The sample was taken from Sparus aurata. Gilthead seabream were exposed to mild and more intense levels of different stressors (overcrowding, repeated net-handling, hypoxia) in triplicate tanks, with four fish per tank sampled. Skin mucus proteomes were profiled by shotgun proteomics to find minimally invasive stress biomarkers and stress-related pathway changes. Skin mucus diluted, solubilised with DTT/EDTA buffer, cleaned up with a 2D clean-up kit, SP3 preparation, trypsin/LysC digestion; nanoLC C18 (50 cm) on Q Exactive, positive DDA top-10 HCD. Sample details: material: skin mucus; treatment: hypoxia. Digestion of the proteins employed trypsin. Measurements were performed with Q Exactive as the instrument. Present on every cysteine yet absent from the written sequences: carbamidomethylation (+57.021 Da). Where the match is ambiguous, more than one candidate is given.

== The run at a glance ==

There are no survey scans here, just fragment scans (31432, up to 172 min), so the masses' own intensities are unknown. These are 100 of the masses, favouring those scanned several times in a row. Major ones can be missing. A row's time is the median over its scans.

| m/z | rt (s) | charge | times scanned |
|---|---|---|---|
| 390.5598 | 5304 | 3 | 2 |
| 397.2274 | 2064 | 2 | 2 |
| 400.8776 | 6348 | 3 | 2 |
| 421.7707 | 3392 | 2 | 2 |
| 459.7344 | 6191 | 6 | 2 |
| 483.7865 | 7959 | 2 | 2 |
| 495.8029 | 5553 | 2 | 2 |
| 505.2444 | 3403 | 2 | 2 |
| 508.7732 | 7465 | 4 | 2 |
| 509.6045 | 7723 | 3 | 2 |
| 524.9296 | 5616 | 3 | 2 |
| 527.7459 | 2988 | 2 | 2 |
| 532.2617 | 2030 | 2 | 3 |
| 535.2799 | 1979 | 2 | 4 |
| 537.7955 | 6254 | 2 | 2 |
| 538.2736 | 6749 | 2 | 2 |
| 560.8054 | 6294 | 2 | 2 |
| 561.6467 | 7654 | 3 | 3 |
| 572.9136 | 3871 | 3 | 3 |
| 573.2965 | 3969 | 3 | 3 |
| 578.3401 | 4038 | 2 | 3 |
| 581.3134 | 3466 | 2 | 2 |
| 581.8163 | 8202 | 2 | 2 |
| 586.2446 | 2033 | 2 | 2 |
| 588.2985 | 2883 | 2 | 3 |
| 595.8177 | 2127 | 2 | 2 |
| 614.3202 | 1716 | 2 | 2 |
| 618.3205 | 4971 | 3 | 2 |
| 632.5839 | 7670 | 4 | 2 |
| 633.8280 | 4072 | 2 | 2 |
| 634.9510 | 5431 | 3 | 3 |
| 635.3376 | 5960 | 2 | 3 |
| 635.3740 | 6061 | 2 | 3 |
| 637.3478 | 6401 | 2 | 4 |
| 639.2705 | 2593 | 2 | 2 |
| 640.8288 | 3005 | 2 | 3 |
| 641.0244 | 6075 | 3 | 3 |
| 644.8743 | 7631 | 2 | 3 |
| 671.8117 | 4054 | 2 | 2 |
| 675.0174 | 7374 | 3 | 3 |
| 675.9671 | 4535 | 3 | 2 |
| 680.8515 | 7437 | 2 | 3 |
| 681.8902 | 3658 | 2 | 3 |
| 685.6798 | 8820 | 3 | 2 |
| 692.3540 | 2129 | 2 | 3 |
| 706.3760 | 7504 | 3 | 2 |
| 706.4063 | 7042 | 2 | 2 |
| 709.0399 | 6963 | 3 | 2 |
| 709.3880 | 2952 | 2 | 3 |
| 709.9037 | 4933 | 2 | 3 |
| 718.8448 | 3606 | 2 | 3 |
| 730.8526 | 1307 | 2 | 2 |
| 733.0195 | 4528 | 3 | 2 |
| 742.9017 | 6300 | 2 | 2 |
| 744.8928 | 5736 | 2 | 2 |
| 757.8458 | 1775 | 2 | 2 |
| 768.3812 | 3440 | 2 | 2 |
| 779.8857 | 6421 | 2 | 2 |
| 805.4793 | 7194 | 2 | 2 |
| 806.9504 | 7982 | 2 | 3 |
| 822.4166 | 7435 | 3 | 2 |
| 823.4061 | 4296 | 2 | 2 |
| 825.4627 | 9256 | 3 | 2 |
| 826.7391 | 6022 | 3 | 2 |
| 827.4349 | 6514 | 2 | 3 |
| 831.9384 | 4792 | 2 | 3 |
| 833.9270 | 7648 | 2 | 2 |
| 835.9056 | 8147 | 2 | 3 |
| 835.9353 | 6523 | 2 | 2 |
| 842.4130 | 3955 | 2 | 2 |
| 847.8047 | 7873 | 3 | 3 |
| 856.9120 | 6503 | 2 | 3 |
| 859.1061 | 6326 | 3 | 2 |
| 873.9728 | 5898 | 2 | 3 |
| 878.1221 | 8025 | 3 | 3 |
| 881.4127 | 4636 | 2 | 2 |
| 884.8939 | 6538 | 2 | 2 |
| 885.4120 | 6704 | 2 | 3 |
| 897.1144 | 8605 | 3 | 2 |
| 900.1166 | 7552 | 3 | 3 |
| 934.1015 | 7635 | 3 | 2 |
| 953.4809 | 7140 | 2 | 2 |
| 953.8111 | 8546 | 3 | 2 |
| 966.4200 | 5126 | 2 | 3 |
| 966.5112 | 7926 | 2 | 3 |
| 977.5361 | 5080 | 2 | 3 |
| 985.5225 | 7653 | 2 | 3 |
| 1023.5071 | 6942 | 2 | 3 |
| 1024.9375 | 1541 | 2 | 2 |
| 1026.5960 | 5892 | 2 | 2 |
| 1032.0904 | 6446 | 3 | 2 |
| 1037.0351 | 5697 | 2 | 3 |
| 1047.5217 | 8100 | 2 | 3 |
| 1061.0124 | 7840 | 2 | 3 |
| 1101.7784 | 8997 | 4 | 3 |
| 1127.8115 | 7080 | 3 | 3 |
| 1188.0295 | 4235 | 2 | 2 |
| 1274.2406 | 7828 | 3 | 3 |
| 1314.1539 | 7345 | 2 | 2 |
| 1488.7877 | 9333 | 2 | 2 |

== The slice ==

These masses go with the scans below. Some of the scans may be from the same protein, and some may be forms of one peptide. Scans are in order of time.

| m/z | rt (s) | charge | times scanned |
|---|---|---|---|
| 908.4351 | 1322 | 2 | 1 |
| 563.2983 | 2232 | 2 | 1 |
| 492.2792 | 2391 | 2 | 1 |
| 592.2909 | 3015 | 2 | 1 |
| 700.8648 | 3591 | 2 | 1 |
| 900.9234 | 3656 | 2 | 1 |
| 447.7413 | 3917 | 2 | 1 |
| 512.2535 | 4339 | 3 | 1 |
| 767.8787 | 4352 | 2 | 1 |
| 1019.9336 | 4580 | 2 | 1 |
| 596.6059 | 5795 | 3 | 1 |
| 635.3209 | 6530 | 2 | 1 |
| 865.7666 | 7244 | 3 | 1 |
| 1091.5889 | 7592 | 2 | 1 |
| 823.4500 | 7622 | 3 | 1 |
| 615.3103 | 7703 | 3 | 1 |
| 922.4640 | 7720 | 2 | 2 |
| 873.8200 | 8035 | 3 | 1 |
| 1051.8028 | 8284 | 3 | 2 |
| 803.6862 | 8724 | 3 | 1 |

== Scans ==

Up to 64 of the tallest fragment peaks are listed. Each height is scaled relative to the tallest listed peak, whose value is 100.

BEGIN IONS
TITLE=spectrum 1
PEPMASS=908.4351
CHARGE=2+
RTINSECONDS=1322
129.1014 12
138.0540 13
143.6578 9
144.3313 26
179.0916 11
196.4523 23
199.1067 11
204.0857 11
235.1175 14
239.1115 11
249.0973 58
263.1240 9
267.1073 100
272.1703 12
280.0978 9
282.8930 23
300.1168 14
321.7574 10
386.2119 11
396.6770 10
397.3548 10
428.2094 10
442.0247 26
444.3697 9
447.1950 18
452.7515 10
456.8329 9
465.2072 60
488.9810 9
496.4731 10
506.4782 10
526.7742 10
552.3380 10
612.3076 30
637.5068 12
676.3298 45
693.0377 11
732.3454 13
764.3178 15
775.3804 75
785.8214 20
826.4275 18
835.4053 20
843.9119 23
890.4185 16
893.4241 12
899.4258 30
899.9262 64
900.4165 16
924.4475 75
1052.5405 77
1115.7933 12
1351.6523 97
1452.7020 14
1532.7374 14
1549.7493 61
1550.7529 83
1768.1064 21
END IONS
Identified fragments: 272.1703 y2 | 386.2119 y3 | 612.3076 y5 | 924.4475 y8 | 1052.5405 y9 | 526.7742 y9²⁺ | 1351.6523 y12 | 676.3298 y12²⁺ | 1452.7020 y13 | 1549.7493 y14 | 775.3804 y14²⁺ | 843.9119 y15²⁺ | 267.1073 b2 | 465.2072 b4 | 764.3178 b7 | 1532.7374 y14-NH3 | 249.0973 b2-H2O | 447.1950 b4-H2O | 239.1115 a2 | 899.4258 prec-H2O²⁺ | 199.1067 int. PT | 235.1175 int. HP | 300.1168 int. PSD | 428.2094 int. PSDK | 1550.7529 y14 isotope
Rank 1: [Acetyl]-SHPTPSDKPTNPENPR (confidence 0.99)

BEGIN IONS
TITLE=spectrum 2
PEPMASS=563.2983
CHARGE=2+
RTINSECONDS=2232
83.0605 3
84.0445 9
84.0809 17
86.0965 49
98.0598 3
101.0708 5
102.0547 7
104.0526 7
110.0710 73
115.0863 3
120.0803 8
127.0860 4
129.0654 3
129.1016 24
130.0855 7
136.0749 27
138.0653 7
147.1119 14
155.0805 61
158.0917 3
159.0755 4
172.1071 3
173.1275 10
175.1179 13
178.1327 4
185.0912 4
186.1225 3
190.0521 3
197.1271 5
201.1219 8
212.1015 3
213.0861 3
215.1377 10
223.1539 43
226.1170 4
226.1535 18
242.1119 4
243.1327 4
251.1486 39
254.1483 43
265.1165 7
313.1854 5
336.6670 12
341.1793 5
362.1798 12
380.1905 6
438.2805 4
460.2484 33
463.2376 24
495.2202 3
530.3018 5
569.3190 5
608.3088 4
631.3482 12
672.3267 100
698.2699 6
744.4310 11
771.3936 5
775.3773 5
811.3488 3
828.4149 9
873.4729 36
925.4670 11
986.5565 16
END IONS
Identified fragments: 175.1179 y1 | 460.2484 y4 | 672.3267 y6 | 336.6670 y6²⁺ | 771.3936 y7 | 828.4149 y8 | 925.4670 y9 | 463.2376 y9²⁺ | 201.1219 b2 | 158.0917 y1-NH3 | 173.1275 a2 | 242.1119 int. SPG | 254.1483 int. PGV | 341.1793 int. SPGV | 86.0965 imm. L/I
Rank 1: LSPGVPDTPSR (confidence 0.99)

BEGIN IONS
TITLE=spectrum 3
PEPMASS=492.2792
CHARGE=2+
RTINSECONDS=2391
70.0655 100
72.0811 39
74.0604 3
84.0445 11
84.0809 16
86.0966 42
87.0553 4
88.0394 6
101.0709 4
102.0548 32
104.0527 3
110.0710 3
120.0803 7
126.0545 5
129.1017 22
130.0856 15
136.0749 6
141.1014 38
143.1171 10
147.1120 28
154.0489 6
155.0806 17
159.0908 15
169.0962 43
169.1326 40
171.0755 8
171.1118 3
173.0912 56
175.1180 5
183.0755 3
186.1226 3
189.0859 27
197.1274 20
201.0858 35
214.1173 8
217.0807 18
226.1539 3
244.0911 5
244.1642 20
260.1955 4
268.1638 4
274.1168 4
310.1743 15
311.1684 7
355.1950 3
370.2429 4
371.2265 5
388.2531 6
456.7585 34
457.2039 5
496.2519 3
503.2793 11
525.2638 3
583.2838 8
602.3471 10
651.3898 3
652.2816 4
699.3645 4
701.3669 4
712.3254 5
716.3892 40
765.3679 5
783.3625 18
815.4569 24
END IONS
Identified fragments: 147.1120 y1 | 260.1955 y2 | 388.2531 y3 | 503.2793 y4 | 602.3471 y5 | 716.3892 y6 | 815.4569 y7 | 456.7585 y8²⁺ | 169.0962 b2 | 268.1638 b3 | 129.1017 y1-H2O | 130.0856 y1-NH3 | 370.2429 y3-H2O | 371.2265 y3-NH3 | 699.3645 y6-NH3 | 141.1014 a2 | 169.1326 int. PV-CO | 186.1226 int. VN-CO | 197.1274 int. PV | 214.1173 int. VN | 244.0911 int. DQ | 311.1684 int. PVN | 457.2039 int. NVDQ | 525.2638 int. PVNVD | 70.0655 imm. P | 72.0811 imm. V | 84.0445 imm. Q-NH3 | 84.0809 imm. K-NH3 | 86.0966 imm. L/I | 87.0553 imm. N | 88.0394 imm. D | 101.0709 imm. Q
Rank 1: APVNVDQLK (confidence 0.99)

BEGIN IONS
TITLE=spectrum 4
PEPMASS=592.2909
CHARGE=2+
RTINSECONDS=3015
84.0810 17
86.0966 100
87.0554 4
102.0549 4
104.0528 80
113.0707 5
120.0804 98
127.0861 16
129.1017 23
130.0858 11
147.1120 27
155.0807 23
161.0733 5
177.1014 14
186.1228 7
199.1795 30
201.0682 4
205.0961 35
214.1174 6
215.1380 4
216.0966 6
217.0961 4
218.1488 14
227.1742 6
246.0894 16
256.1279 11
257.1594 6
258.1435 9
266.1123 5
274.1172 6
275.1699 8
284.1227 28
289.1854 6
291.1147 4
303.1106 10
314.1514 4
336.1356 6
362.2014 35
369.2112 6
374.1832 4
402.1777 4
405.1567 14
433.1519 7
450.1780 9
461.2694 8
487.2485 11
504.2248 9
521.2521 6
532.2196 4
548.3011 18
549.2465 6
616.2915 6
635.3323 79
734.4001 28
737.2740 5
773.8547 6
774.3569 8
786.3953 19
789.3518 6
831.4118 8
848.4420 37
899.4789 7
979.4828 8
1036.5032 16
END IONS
Identified fragments: 147.1120 y1 | 275.1699 y2 | 362.2014 y3 | 461.2694 y4 | 548.3011 y5 | 635.3323 y6 | 734.4001 y7 | 848.4420 y8 | 979.4828 y9 | 1036.5032 y10 | 205.0961 b2 | 336.1356 b3 | 450.1780 b4 | 549.2465 b5 | 129.1017 y1-H2O | 130.0858 y1-NH3 | 257.1594 y2-H2O | 258.1435 y2-NH3 | 831.4118 y8-NH3 | 433.1519 b4-NH3 | 532.2196 b5-NH3 | 177.1014 a2 | 521.2521 a5 | 186.1228 int. NV-CO | 214.1174 int. NV | 216.0966 int. SQ | 246.0894 int. MN | 303.1106 int. GMN | 402.1777 int. GMNV | 84.0810 imm. K-NH3 | 87.0554 imm. N | 104.0528 imm. M | 120.0804 imm. F
Rank 1: FGMNVSSVSQK (confidence 0.99)

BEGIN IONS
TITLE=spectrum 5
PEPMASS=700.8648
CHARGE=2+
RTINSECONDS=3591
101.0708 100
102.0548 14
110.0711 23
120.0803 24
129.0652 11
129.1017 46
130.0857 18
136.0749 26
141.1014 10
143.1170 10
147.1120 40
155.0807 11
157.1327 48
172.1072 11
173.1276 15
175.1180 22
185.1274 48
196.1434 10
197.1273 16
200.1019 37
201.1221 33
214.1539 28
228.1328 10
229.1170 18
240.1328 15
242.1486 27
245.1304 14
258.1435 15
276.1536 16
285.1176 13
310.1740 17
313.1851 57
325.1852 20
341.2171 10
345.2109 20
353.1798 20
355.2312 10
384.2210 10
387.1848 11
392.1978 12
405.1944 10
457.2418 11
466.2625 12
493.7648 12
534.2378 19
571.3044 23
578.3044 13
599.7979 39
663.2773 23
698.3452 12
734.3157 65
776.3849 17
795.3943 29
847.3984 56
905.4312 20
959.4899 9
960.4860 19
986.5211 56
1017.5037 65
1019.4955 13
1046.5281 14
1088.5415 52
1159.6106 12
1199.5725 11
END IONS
Identified fragments: 147.1120 y1 | 276.1536 y2 | 405.1944 y3 | 534.2378 y4 | 663.2773 y5 | 734.3157 y6 | 847.3984 y7 | 960.4860 y8 | 1017.5037 y9 | 1088.5415 y10 | 185.1274 b2 | 313.1851 b3 | 384.2210 b4 | 129.1017 y1-H2O | 130.0857 y1-NH3 | 258.1435 y2-H2O | 387.1848 y3-H2O | 1199.5725 y11-NH3 | 599.7979 y11-H2O²⁺ | 157.1327 a2 | 129.0652 int. AG | 172.1072 int. AQ-CO | 200.1019 int. AQ | 242.1486 int. AGL | 355.2312 int. AGLL | 101.0708 imm. Q | 102.0548 imm. E
Rank 1: LAQAGLLAEEEEK (confidence 0.99)

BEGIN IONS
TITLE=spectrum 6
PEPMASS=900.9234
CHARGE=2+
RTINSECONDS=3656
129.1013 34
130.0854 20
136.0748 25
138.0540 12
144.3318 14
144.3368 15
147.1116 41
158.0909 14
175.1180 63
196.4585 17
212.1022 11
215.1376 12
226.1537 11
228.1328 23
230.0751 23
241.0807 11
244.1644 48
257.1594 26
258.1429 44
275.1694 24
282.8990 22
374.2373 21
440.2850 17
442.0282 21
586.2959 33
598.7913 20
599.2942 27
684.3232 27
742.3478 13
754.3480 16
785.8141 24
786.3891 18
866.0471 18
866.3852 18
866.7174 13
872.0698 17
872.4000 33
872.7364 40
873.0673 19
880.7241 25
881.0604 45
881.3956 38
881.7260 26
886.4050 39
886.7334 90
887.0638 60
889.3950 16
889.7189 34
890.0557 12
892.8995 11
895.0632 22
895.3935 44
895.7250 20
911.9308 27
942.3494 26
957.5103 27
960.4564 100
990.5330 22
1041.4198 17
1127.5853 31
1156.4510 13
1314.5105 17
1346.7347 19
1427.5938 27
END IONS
Identified fragments: 147.1116 y1 | 275.1694 y2 | 374.2373 y3 | 990.5330 y9 | 1127.5853 y10 | 786.3891 y14²⁺ | 230.0751 b2 | 942.3494 b8 | 1041.4198 b9 | 1156.4510 b10 | 1314.5105 b12 | 1427.5938 b13 | 129.1013 y1-H2O | 130.0854 y1-NH3 | 257.1594 y2-H2O | 258.1429 y2-NH3
Rank 1: NDGNCIHMVDTGIVQK (confidence 0.99)

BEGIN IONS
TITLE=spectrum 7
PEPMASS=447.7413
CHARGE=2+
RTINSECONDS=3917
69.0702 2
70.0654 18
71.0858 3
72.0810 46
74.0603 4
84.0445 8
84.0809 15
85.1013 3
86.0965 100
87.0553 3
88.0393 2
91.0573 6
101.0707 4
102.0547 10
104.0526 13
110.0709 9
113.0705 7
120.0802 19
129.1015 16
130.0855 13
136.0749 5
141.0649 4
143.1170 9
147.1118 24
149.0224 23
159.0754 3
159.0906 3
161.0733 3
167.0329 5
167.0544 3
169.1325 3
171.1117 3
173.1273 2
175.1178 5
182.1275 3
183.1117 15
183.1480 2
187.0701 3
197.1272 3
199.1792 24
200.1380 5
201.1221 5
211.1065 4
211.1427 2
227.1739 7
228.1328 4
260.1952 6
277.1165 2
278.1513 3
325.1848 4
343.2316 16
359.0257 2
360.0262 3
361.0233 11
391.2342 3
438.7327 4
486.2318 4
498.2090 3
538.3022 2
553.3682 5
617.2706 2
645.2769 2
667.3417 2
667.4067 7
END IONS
Identified fragments: 147.1118 y1 | 260.1952 y2 | 391.2342 y3 | 538.3022 y4 | 667.3417 y5 | 228.1328 b2 | 129.1015 y1-H2O | 130.0855 y1-NH3 | 211.1065 b2-NH3 | 486.2318 b4-H2O | 617.2706 b5-H2O | 101.0707 a1 | 200.1380 a2 | 438.7327 prec-H2O²⁺ | 277.1165 int. EF | 72.0810 imm. V | 84.0445 imm. E-H2O | 84.0809 imm. K-NH3 | 86.0965 imm. L/I | 102.0547 imm. E | 104.0526 imm. M | 120.0802 imm. F
Rank 1: QVEFMIK (confidence 0.99)

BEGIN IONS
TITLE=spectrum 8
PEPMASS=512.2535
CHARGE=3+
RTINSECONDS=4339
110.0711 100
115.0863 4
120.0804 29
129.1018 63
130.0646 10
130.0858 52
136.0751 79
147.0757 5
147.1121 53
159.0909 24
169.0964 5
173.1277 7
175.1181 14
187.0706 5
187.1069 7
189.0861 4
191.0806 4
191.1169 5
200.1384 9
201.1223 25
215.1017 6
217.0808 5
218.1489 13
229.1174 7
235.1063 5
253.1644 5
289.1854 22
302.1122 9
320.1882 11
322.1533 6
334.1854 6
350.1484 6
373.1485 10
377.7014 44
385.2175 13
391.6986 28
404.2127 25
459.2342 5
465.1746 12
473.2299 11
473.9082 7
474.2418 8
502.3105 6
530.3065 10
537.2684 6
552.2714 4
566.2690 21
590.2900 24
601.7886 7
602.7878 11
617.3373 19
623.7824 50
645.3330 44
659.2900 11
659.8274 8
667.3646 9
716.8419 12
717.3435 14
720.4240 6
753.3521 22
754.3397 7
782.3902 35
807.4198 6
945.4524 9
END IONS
Identified fragments: 147.1121 y1 | 218.1489 y2 | 289.1854 y3 | 404.2127 y4 | 590.2900 y5 | 753.3521 y6 | 473.9082 y11³⁺ | 229.1174 b2 | 385.2175 b3 | 645.3330 b5 | 782.3902 b6 | 391.6986 b6²⁺ | 945.4524 b7 | 473.2299 b7²⁺ | 566.2690 b8²⁺ | 623.7824 b9²⁺ | 129.1018 y1-H2O | 130.0858 y1-NH3 | 200.1384 y2-H2O | 201.1223 a2 | 617.3373 a5 | 187.0706 int. DA | 302.1122 int. WD | 322.1533 int. YW-CO | 350.1484 int. YW | 373.1485 int. WDA | 465.1746 int. YWD | 530.3065 int. IRPY | 110.0711 imm. H | 136.0751 imm. Y | 159.0909 imm. W | 474.2418 y11³⁺ isotope
Rank 1: DIRPYHYWDAAK (confidence 0.99)

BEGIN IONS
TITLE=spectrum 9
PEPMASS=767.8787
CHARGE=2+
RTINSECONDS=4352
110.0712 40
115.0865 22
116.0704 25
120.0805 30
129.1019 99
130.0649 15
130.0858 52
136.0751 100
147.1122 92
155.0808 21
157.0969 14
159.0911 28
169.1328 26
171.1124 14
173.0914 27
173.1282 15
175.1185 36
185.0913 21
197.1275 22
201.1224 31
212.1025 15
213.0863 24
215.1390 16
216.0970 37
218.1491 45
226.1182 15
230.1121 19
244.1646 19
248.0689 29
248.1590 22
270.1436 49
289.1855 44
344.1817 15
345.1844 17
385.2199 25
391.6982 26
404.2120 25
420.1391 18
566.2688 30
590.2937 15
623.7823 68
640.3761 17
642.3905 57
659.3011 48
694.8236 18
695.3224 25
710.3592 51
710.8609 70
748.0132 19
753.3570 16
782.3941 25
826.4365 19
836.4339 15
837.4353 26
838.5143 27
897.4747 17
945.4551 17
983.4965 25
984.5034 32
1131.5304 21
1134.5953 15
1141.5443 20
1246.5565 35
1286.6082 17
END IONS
The same neutral mass as scan 8, in a different charge state and at about the same time. The peaks in common include scan 8's b8²⁺, b9²⁺, y1, y2, y3, y4, y5 and y6.
Identified fragments: 147.1122 y1 | 218.1491 y2 | 289.1855 y3 | 404.2120 y4 | 590.2937 y5 | 753.3570 y6 | 710.3592 y11²⁺ | 385.2199 b3 | 782.3941 b6 | 391.6982 b6²⁺ | 945.4551 b7 | 1131.5304 b8 | 566.2688 b8²⁺ | 1246.5565 b9 | 623.7823 b9²⁺ | 659.3011 b10²⁺ | 694.8236 b11²⁺ | 129.1019 y1-H2O | 130.0858 y1-NH3 | 201.1224 a2 | 110.0712 imm. H | 136.0751 imm. Y | 159.0911 imm. W | 695.3224 b11²⁺ isotope | 710.8609 y11²⁺ isotope
Rank 1: DIRPYHYWDAAK (confidence 0.99)

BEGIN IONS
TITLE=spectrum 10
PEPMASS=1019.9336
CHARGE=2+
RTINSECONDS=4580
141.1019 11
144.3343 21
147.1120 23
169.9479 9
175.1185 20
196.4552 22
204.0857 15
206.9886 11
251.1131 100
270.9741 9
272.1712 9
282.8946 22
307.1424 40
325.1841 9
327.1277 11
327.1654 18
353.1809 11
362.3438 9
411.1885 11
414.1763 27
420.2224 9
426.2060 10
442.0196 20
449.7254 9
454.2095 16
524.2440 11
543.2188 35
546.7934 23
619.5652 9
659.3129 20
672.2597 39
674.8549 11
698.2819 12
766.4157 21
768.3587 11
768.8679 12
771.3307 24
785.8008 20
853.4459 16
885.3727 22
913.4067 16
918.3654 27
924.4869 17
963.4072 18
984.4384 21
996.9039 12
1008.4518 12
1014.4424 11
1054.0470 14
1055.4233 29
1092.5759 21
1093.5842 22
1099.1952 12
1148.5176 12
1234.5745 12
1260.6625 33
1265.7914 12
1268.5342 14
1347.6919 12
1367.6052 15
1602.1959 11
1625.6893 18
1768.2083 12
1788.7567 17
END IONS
Identified fragments: 147.1120 y1 | 307.1424 y2 | 454.2095 y3 | 698.2819 y5 | 918.3654 y7 | 1055.4233 y8 | 1268.5342 y10 | 1367.6052 y11 | 1625.6893 y13 | 1788.7567 y14 | 963.4072 y15²⁺ | 251.1131 b2 | 414.1763 b3 | 543.2188 b4 | 672.2597 b5 | 771.3307 b6 | 885.3727 b7 | 984.4384 b8
Rank 1: [Acetyl]-AHYEEVNVHGYDEFCK (confidence 0.99)

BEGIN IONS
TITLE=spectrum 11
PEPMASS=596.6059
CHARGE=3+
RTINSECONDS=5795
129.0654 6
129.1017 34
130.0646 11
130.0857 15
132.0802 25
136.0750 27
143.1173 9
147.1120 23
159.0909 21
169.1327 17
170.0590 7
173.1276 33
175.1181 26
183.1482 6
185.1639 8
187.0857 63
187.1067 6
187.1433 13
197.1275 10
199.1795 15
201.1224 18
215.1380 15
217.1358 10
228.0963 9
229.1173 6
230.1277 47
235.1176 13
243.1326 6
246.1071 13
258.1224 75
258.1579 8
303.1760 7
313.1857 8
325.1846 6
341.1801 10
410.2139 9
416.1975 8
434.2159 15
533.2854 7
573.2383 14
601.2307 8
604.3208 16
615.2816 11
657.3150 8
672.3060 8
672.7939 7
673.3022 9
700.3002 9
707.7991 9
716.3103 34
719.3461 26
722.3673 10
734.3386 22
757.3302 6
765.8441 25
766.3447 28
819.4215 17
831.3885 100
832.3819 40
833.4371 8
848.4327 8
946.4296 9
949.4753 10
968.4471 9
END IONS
Identified fragments: 175.1181 y1 | 303.1760 y3 | 434.2159 y4 | 734.3386 y6 | 831.3885 y7 | 416.1975 y7²⁺ | 968.4471 y8 | 615.2816 y10²⁺ | 672.7939 y11²⁺ | 716.3103 y12²⁺ | 765.8441 y13²⁺ | 258.1224 b2 | 707.7991 y12-NH3²⁺ | 757.3302 y13-NH3²⁺ | 230.1277 a2 | 129.0654 int. AG | 187.1067 int. VS | 235.1176 int. HP | 136.0750 imm. Y | 159.0909 imm. W | 766.3447 y13²⁺ isotope
Rank 1: AWVSDFNHPHYMAGR (confidence 0.99)
Probably co-isolated: SGTLLDAVVCR, 2+, precursor 595.81. Ions: 246.1071 b3 | 533.2854 y4 | 604.3208 y5 | 719.3461 y6

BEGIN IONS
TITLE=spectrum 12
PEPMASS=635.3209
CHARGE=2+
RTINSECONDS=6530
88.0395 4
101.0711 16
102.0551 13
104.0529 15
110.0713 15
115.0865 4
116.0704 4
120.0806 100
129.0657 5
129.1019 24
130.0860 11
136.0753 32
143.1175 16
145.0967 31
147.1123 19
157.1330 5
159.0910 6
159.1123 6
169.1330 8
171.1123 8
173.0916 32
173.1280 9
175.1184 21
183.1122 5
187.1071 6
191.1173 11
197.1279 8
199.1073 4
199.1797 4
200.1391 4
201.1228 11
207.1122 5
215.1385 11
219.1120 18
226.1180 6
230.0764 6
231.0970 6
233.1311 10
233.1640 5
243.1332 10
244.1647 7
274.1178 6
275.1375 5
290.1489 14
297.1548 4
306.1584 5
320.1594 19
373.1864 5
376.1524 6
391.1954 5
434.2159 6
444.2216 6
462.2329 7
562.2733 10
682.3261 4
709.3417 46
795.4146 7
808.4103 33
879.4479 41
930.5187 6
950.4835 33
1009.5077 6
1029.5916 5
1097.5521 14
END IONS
Identified fragments: 175.1184 y1 | 306.1584 y2 | 434.2159 y3 | 562.2733 y4 | 709.3417 y5 | 808.4103 y6 | 879.4479 y7 | 950.4835 y8 | 1097.5521 y9 | 173.0916 b2 | 320.1594 b3 | 391.1954 b4 | 462.2329 b5 | 373.1864 b4-H2O | 444.2216 b5-H2O | 145.0967 a2 | 143.1175 int. AV-CO | 171.1123 int. AV | 191.1173 int. AF-CO | 219.1120 int. AF | 290.1489 int. AFA | 101.0711 imm. Q | 104.0529 imm. M | 120.0806 imm. F
Rank 1: TAFAAVFQQMR (confidence 0.99)

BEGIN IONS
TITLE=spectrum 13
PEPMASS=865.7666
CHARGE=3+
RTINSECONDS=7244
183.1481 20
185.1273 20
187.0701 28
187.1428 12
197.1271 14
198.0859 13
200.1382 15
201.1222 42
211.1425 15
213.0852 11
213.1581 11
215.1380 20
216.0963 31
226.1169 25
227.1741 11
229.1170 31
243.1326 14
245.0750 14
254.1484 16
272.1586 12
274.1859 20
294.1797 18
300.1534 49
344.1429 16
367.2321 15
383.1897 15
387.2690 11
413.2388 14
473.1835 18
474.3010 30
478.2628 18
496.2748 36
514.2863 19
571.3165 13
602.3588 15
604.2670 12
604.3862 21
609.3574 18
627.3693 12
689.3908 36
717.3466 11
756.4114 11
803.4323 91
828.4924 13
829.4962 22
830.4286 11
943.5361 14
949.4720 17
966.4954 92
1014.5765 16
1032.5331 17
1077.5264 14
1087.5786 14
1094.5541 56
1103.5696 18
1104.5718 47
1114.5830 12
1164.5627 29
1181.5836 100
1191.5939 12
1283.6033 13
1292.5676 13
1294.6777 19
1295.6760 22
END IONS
Identified fragments: 274.1859 y2 | 387.2690 y3 | 474.3010 y4 | 602.3588 y5 | 689.3908 y6 | 803.4323 y7 | 966.4954 y8 | 1094.5541 y9 | 1181.5836 y10 | 1294.6777 y11 | 187.0701 b2 | 300.1534 b3 | 413.2388 b4 | 514.2863 b5 | 627.3693 b6 | 756.4114 b7 | 949.4720 y8-NH3 | 1077.5264 y9-NH3 | 1164.5627 y10-NH3 | 496.2748 b5-H2O | 609.3574 b6-H2O | 1283.6033 b13-H2O | 272.1586 a3 | 185.1273 int. AL | 187.1428 int. IT-CO | 197.1271 int. IT-H2O | 198.0859 int. SQ-H2O | 201.1222 int. LS | 213.1581 int. LV | 215.1380 int. IT | 216.0963 int. SQ | 227.1741 int. II | 243.1326 int. IE | 1295.6760 y11 isotope
Rank 1: EGIITIESQDGSALSQYNSQSLVR (confidence 0.99)

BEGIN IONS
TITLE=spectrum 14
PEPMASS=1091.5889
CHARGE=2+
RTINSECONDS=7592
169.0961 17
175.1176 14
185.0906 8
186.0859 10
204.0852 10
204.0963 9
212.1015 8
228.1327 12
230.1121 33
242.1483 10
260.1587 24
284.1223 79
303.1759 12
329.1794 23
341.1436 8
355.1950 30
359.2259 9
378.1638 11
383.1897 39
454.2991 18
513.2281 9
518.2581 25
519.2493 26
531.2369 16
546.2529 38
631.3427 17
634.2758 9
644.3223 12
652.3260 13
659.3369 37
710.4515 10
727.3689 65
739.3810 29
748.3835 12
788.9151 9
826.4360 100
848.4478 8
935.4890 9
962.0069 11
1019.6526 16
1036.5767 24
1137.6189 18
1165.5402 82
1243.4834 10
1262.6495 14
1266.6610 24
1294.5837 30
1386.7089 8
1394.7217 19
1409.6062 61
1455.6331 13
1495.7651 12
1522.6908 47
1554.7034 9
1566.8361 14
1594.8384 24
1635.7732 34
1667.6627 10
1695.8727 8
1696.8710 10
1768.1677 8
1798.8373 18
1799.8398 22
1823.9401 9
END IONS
Identified fragments: 260.1587 y2 | 359.2259 y3 | 727.3689 b7 | 826.4360 b8 | 1036.5767 b10 | 1137.6189 b11 | 1266.6610 b12 | 1394.7217 b13 | 1495.7651 b14 | 748.3835 b14²⁺ | 1594.8384 b15 | 1695.8727 b16 | 848.4478 b16²⁺ | 1823.9401 b17 | 962.0069 b18²⁺ | 242.1483 y2-H2O | 739.3810 b14-H2O²⁺ | 788.9151 b15-H2O²⁺ | 1566.8361 a15 | 329.1794 int. QTV | 1696.8710 b16 isotope
Rank 1: VALRGDDVPLTEQTVTQVLQ (confidence 0.99)

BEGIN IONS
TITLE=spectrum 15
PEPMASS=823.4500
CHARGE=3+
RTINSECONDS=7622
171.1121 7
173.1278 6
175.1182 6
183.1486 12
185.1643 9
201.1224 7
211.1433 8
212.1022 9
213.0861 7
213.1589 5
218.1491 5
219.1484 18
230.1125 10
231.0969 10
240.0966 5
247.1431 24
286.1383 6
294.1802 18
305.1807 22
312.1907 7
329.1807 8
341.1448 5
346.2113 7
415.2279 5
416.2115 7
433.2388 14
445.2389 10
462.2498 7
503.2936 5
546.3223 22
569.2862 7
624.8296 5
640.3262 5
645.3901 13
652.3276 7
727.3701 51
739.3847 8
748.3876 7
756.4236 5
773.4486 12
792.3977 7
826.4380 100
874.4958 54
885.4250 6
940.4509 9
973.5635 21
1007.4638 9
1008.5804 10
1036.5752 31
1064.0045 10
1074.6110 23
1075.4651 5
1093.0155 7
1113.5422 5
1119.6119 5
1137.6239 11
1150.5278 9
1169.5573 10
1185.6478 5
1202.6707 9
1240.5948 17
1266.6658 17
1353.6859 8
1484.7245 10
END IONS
Compared with scan 14, the neutral mass is about 286.16 Da heavier. Recurring here: that scan's b7, b8, b10, b11, b12 and b14²⁺. Shifted by that mass: that scan's y2 to 546.3223 (y5 here), y3 to 645.3901 (y6 here).
Identified fragments: 218.1491 y2 | 305.1807 y3 | 433.2388 y4 | 546.3223 y5 | 645.3901 y6 | 773.4486 y7 | 874.4958 y8 | 973.5635 y9 | 1074.6110 y10 | 1202.6707 y11 | 171.1121 b2 | 727.3701 b7 | 826.4380 b8 | 462.2498 b9²⁺ | 1036.5752 b10 | 1137.6239 b11 | 1266.6658 b12 | 748.3876 b14²⁺ | 201.1224 y2-NH3 | 415.2279 y4-H2O | 416.2115 y4-NH3 | 756.4236 y7-NH3 | 1185.6478 y11-NH3 | 1119.6119 b11-H2O | 624.8296 b12-H2O²⁺ | 739.3847 b14-H2O²⁺ | 1008.5804 a10 | 183.1486 int. PL-CO | 185.1643 int. VL-CO | 211.1433 int. PL | 212.1022 int. QT-H2O | 213.0861 int. TE-H2O | 213.1589 int. VL | 230.1125 int. QT | 231.0969 int. TE | 294.1802 int. PLT-H2O | 312.1907 int. PLT | 329.1807 int. QTV
Rank 1: VALRGDDVPLTEQTVTQVLQSAK (confidence 0.99)

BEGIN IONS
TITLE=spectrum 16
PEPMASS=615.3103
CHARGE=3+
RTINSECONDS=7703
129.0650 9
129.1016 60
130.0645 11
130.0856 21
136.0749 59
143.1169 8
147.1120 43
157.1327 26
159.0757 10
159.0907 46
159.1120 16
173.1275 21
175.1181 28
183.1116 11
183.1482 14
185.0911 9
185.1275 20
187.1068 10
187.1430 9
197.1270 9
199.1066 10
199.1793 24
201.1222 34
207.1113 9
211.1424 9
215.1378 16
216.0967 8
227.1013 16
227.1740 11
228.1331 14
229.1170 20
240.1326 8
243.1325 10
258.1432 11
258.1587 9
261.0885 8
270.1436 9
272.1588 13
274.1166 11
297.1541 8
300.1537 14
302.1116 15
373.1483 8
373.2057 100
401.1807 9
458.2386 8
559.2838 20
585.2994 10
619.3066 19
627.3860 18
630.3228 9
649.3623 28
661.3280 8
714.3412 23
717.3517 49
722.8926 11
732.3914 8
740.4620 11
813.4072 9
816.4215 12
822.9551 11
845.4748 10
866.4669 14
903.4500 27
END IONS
Identified fragments: 147.1120 y1 | 373.2057 y3 | 187.1068 y3²⁺ | 559.2838 y4 | 630.3228 y5 | 717.3517 y6 | 816.4215 y7 | 903.4500 y8 | 185.1275 b2 | 300.1537 b3 | 585.2994 b5 | 714.3412 b6 | 813.4072 b7 | 129.1016 y1-H2O | 130.0856 y1-NH3 | 258.1432 y2-H2O | 157.1327 a2 | 272.1588 a3 | 159.0757 int. SA | 199.1066 int. PE-CO | 201.1222 int. VE-CO | 216.0967 int. QS | 227.1013 int. PE | 228.1331 int. VQ | 229.1170 int. VE | 274.1166 int. DW-CO | 302.1116 int. DW | 373.1483 int. ADW | 401.1807 int. DWV | 159.0907 imm. W
Rank 1: LADWVEVQSVSAWPEK (confidence 0.99)

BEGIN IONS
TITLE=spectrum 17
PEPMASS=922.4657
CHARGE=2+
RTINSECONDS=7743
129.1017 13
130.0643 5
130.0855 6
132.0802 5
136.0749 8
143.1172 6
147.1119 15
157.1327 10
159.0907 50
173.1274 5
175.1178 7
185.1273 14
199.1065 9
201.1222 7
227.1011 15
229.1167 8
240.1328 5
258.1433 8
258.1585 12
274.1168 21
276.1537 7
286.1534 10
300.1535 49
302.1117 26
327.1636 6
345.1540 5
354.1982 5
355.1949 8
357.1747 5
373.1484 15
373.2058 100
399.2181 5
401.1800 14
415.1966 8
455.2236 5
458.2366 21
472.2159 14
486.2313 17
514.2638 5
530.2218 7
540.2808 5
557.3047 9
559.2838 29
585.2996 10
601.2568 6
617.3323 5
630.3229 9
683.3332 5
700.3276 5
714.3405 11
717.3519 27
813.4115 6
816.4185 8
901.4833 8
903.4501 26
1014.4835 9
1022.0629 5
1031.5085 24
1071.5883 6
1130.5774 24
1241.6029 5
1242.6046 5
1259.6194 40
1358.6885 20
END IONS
Same neutral mass as scan 16, in a different charge state. Recurring here: scan 16's b7, y1, y3, y4, y5, y6, y7 and y8.
Identified fragments: 147.1119 y1 | 276.1537 y2 | 373.2058 y3 | 559.2838 y4 | 630.3229 y5 | 717.3519 y6 | 816.4185 y7 | 903.4501 y8 | 1031.5085 y9 | 1130.5774 y10 | 1259.6194 y11 | 1358.6885 y12 | 185.1273 b2 | 300.1535 b3 | 486.2313 b4 | 585.2996 b5 | 714.3405 b6 | 813.4115 b7 | 129.1017 y1-H2O | 130.0855 y1-NH3 | 258.1433 y2-H2O | 355.1949 y3-H2O | 700.3276 y6-NH3 | 1014.4835 y9-NH3 | 1241.6029 y11-H2O | 157.1327 a2 | 458.2366 a4 | 557.3047 a5 | 199.1065 int. PE-CO | 201.1222 int. VE-CO | 227.1011 int. PE | 229.1167 int. VE | 258.1585 int. WV-CO | 274.1168 int. DW-CO | 286.1534 int. WV | 302.1117 int. DW | 345.1540 int. SAW | 357.1747 int. EVQ | 373.1484 int. ADW | 401.1800 int. DWV | 415.1966 int. WVE | 472.2159 int. ADWV | 514.2638 int. WVEV | 530.2218 int. DWVE | 159.0907 imm. W | 1242.6046 y11-H2O isotope
Rank 1: LADWVEVQSVSAWPEK (confidence 0.99)

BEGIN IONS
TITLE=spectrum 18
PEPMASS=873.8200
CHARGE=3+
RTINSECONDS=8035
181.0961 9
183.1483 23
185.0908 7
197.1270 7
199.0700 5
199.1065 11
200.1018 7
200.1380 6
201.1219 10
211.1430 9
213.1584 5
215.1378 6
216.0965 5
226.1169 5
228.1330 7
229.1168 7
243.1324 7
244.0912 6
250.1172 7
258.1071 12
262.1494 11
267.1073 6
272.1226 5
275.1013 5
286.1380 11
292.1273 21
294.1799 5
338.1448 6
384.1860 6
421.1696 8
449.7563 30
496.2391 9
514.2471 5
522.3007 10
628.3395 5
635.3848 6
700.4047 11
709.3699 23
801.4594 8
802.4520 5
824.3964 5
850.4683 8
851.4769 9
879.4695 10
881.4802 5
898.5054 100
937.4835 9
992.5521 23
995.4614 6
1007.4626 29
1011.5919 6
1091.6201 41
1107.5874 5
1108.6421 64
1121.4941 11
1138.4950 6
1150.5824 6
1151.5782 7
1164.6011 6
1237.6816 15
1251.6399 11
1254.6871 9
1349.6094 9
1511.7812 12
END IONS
Identified fragments: 700.4047 y6 | 801.4594 y7 | 898.5054 y8 | 449.7563 y8²⁺ | 1011.5919 y9 | 1108.6421 y10 | 1237.6816 y11 | 879.4695 b7 | 992.5521 b8 | 1091.6201 b9 | 1254.6871 b10 | 1511.7812 b12 | 881.4802 y8-NH3 | 851.4769 a7 | 181.0961 int. PT-H2O | 183.1483 int. PI-CO | 199.1065 int. PT | 200.1018 int. AQ | 200.1380 int. VQ-CO | 211.1430 int. PI | 213.1584 int. LV | 228.1330 int. VQ | 258.1071 int. QE | 292.1273 int. QY | 384.1860 int. PTGQ | 421.1696 int. YQE
Rank 1: KLAQQYFLVYQEPIPTGQLVQR (confidence 0.90)

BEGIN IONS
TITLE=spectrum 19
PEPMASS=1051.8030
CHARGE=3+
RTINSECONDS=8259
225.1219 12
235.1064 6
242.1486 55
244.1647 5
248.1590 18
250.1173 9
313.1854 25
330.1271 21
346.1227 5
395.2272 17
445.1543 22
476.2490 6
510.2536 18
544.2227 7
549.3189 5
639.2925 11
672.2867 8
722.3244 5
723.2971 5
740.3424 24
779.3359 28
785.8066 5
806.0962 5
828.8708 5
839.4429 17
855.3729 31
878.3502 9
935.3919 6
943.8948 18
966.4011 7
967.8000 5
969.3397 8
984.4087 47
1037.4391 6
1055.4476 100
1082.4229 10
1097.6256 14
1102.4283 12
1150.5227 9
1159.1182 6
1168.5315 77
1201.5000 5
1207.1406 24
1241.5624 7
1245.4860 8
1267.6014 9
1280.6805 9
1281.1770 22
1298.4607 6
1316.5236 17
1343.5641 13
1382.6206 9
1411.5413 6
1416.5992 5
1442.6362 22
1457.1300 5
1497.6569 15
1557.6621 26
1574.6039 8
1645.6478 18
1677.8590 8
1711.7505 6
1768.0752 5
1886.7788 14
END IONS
Identified fragments: 248.1590 y2 | 395.2272 y3 | 510.2536 y4 | 639.2925 y5 | 740.3424 y6 | 855.3729 y7 | 984.4087 y8 | 1055.4476 y9 | 1168.5315 y10 | 1267.6014 y11 | 1382.6206 y12 | 1497.6569 y13 | 1711.7505 y15 | 242.1486 b2 | 313.1854 b3 | 476.2490 b4 | 1343.5641 b11 | 672.2867 b11²⁺ | 1442.6362 b12 | 1557.6621 b13 | 779.3359 b13²⁺ | 828.8708 b14²⁺ | 1886.7788 b16 | 943.8948 b16²⁺ | 966.4011 y8-H2O | 1037.4391 y9-H2O | 1150.5227 y10-H2O | 225.1219 b2-NH3 | 235.1064 int. AY | 330.1271 int. DDV | 346.1227 int. EDT | 445.1543 int. DDVD
Rank 1: LQAYLEEHEDDVDVDDVLAEDTEDFTK (confidence 0.99)

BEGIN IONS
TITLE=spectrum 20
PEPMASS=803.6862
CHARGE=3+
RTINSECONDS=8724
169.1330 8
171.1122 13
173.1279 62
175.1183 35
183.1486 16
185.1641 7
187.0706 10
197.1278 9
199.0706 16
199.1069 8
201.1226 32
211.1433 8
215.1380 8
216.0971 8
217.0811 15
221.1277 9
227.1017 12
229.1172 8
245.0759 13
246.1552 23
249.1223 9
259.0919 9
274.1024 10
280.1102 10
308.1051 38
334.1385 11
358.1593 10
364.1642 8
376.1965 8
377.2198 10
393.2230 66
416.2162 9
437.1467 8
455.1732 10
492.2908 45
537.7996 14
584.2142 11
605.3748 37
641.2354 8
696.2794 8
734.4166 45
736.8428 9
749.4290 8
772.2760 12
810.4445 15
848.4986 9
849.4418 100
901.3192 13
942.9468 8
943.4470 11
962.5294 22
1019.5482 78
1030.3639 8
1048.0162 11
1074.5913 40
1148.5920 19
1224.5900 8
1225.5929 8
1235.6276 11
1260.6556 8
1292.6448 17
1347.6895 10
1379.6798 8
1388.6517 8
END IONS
Identified fragments: 175.1183 y1 | 246.1552 y2 | 393.2230 y3 | 492.2908 y4 | 605.3748 y5 | 734.4166 y6 | 849.4418 y7 | 962.5294 y8 | 1019.5482 y9 | 1148.5920 y10 | 1235.6276 y11 | 1292.6448 y12 | 1379.6798 y13 | 308.1051 b2 | 455.1732 b3 | 584.2142 b4 | 641.2354 b5 | 772.2760 b6 | 901.3192 b7 | 1030.3639 b8 | 376.1965 y3-NH3 | 416.2162 y7-H2O²⁺ | 280.1102 a2 | 171.1122 int. GL | 187.0706 int. EG | 199.0706 int. ES-H2O | 201.1226 int. LD-CO | 217.0811 int. ES | 229.1172 int. LD | 245.0759 int. DE | 259.0919 int. EE | 274.1024 int. ESG | 334.1385 int. FEG | 358.1593 int. LDE | 437.1467 int. CFE
Rank 1: FCFEGMEESGSEGLDELVFAR (confidence 0.99)

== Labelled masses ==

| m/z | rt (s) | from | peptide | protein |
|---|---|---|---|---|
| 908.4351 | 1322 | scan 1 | [Acetyl]-SHPTPSDKPTNPENPR | PPID |
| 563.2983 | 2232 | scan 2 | LSPGVPDTPSR | ITGB4 |
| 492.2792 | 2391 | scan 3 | APVNVDQLK | sarnp |
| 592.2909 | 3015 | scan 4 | FGMNVSSVSQK | sarnp |
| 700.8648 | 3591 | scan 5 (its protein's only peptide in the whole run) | LAQAGLLAEEEEK | DEF6 (rests on one peptide) |
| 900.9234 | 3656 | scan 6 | NDGNCIHMVDTGIVQK | RAP1GDS1 |
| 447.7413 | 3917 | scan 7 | QVEFMIK | GOT1 |
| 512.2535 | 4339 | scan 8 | DIRPYHYWDAAK | GOT1 |
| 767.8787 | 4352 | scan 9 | DIRPYHYWDAAK | GOT1 |
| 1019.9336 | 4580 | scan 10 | [Acetyl]-AHYEEVNVHGYDEFCK | TXNDC17 |
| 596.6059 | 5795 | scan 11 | AWVSDFNHPHYMAGR | CNDP2 |
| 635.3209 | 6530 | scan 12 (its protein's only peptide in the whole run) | TAFAAVFQQMR | Tripartite motif containing 25 (A0A671TF13) (rests on one peptide) |
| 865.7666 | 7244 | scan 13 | EGIITIESQDGSALSQYNSQSLVR | ITGB4 |
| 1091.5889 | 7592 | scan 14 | VALRGDDVPLTEQTVTQVLQ | COPZ1 |
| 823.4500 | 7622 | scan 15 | VALRGDDVPLTEQTVTQVLQSAK | COPZ1 |
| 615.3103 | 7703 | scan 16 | LADWVEVQSVSAWPEK | CNDP2 |
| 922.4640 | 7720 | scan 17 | LADWVEVQSVSAWPEK | CNDP2 |
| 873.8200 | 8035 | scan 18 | KLAQQYFLVYQEPIPTGQLVQR | PSMA2 |
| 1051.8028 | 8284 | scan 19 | LQAYLEEHEDDVDVDDVLAEDTEDFTK | sarnp |
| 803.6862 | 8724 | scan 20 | FCFEGMEESGSEGLDELVFAR | CNDP2 |

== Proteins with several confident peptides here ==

- Scans 2 and 13: 2 peptides of Integrin beta (ITGB4, A0A671XA95). These scans cover residues 1575-1585 and 1781-1804 of its 1874 residues.
- Scans 3, 4 and 19: 3 peptides of SAP domain containing ribonucleoprotein (sarnp, A0A671UZE3). These scans cover residues 37-63, 145-153 and 159-169 of its 214 residues.
- Scans 7, 8 and 9: 2 peptides of Aspartate aminotransferase (GOT1, A0A671WT87). These scans cover residues 156-167 and 371-377 of its 414 residues.
- Scans 11, 16, 17 and 20: 3 peptides of Cytosolic non-specific dipeptidase (CNDP2, A0A671W6L7). These scans cover residues 22-37, 160-180 and 384-398 of its 474 residues.
- Scans 14 and 15: 2 peptides of Coatomer subunit zeta (COPZ1, A0A671X9N0). These scans cover residues 170-192 of its 201 residues.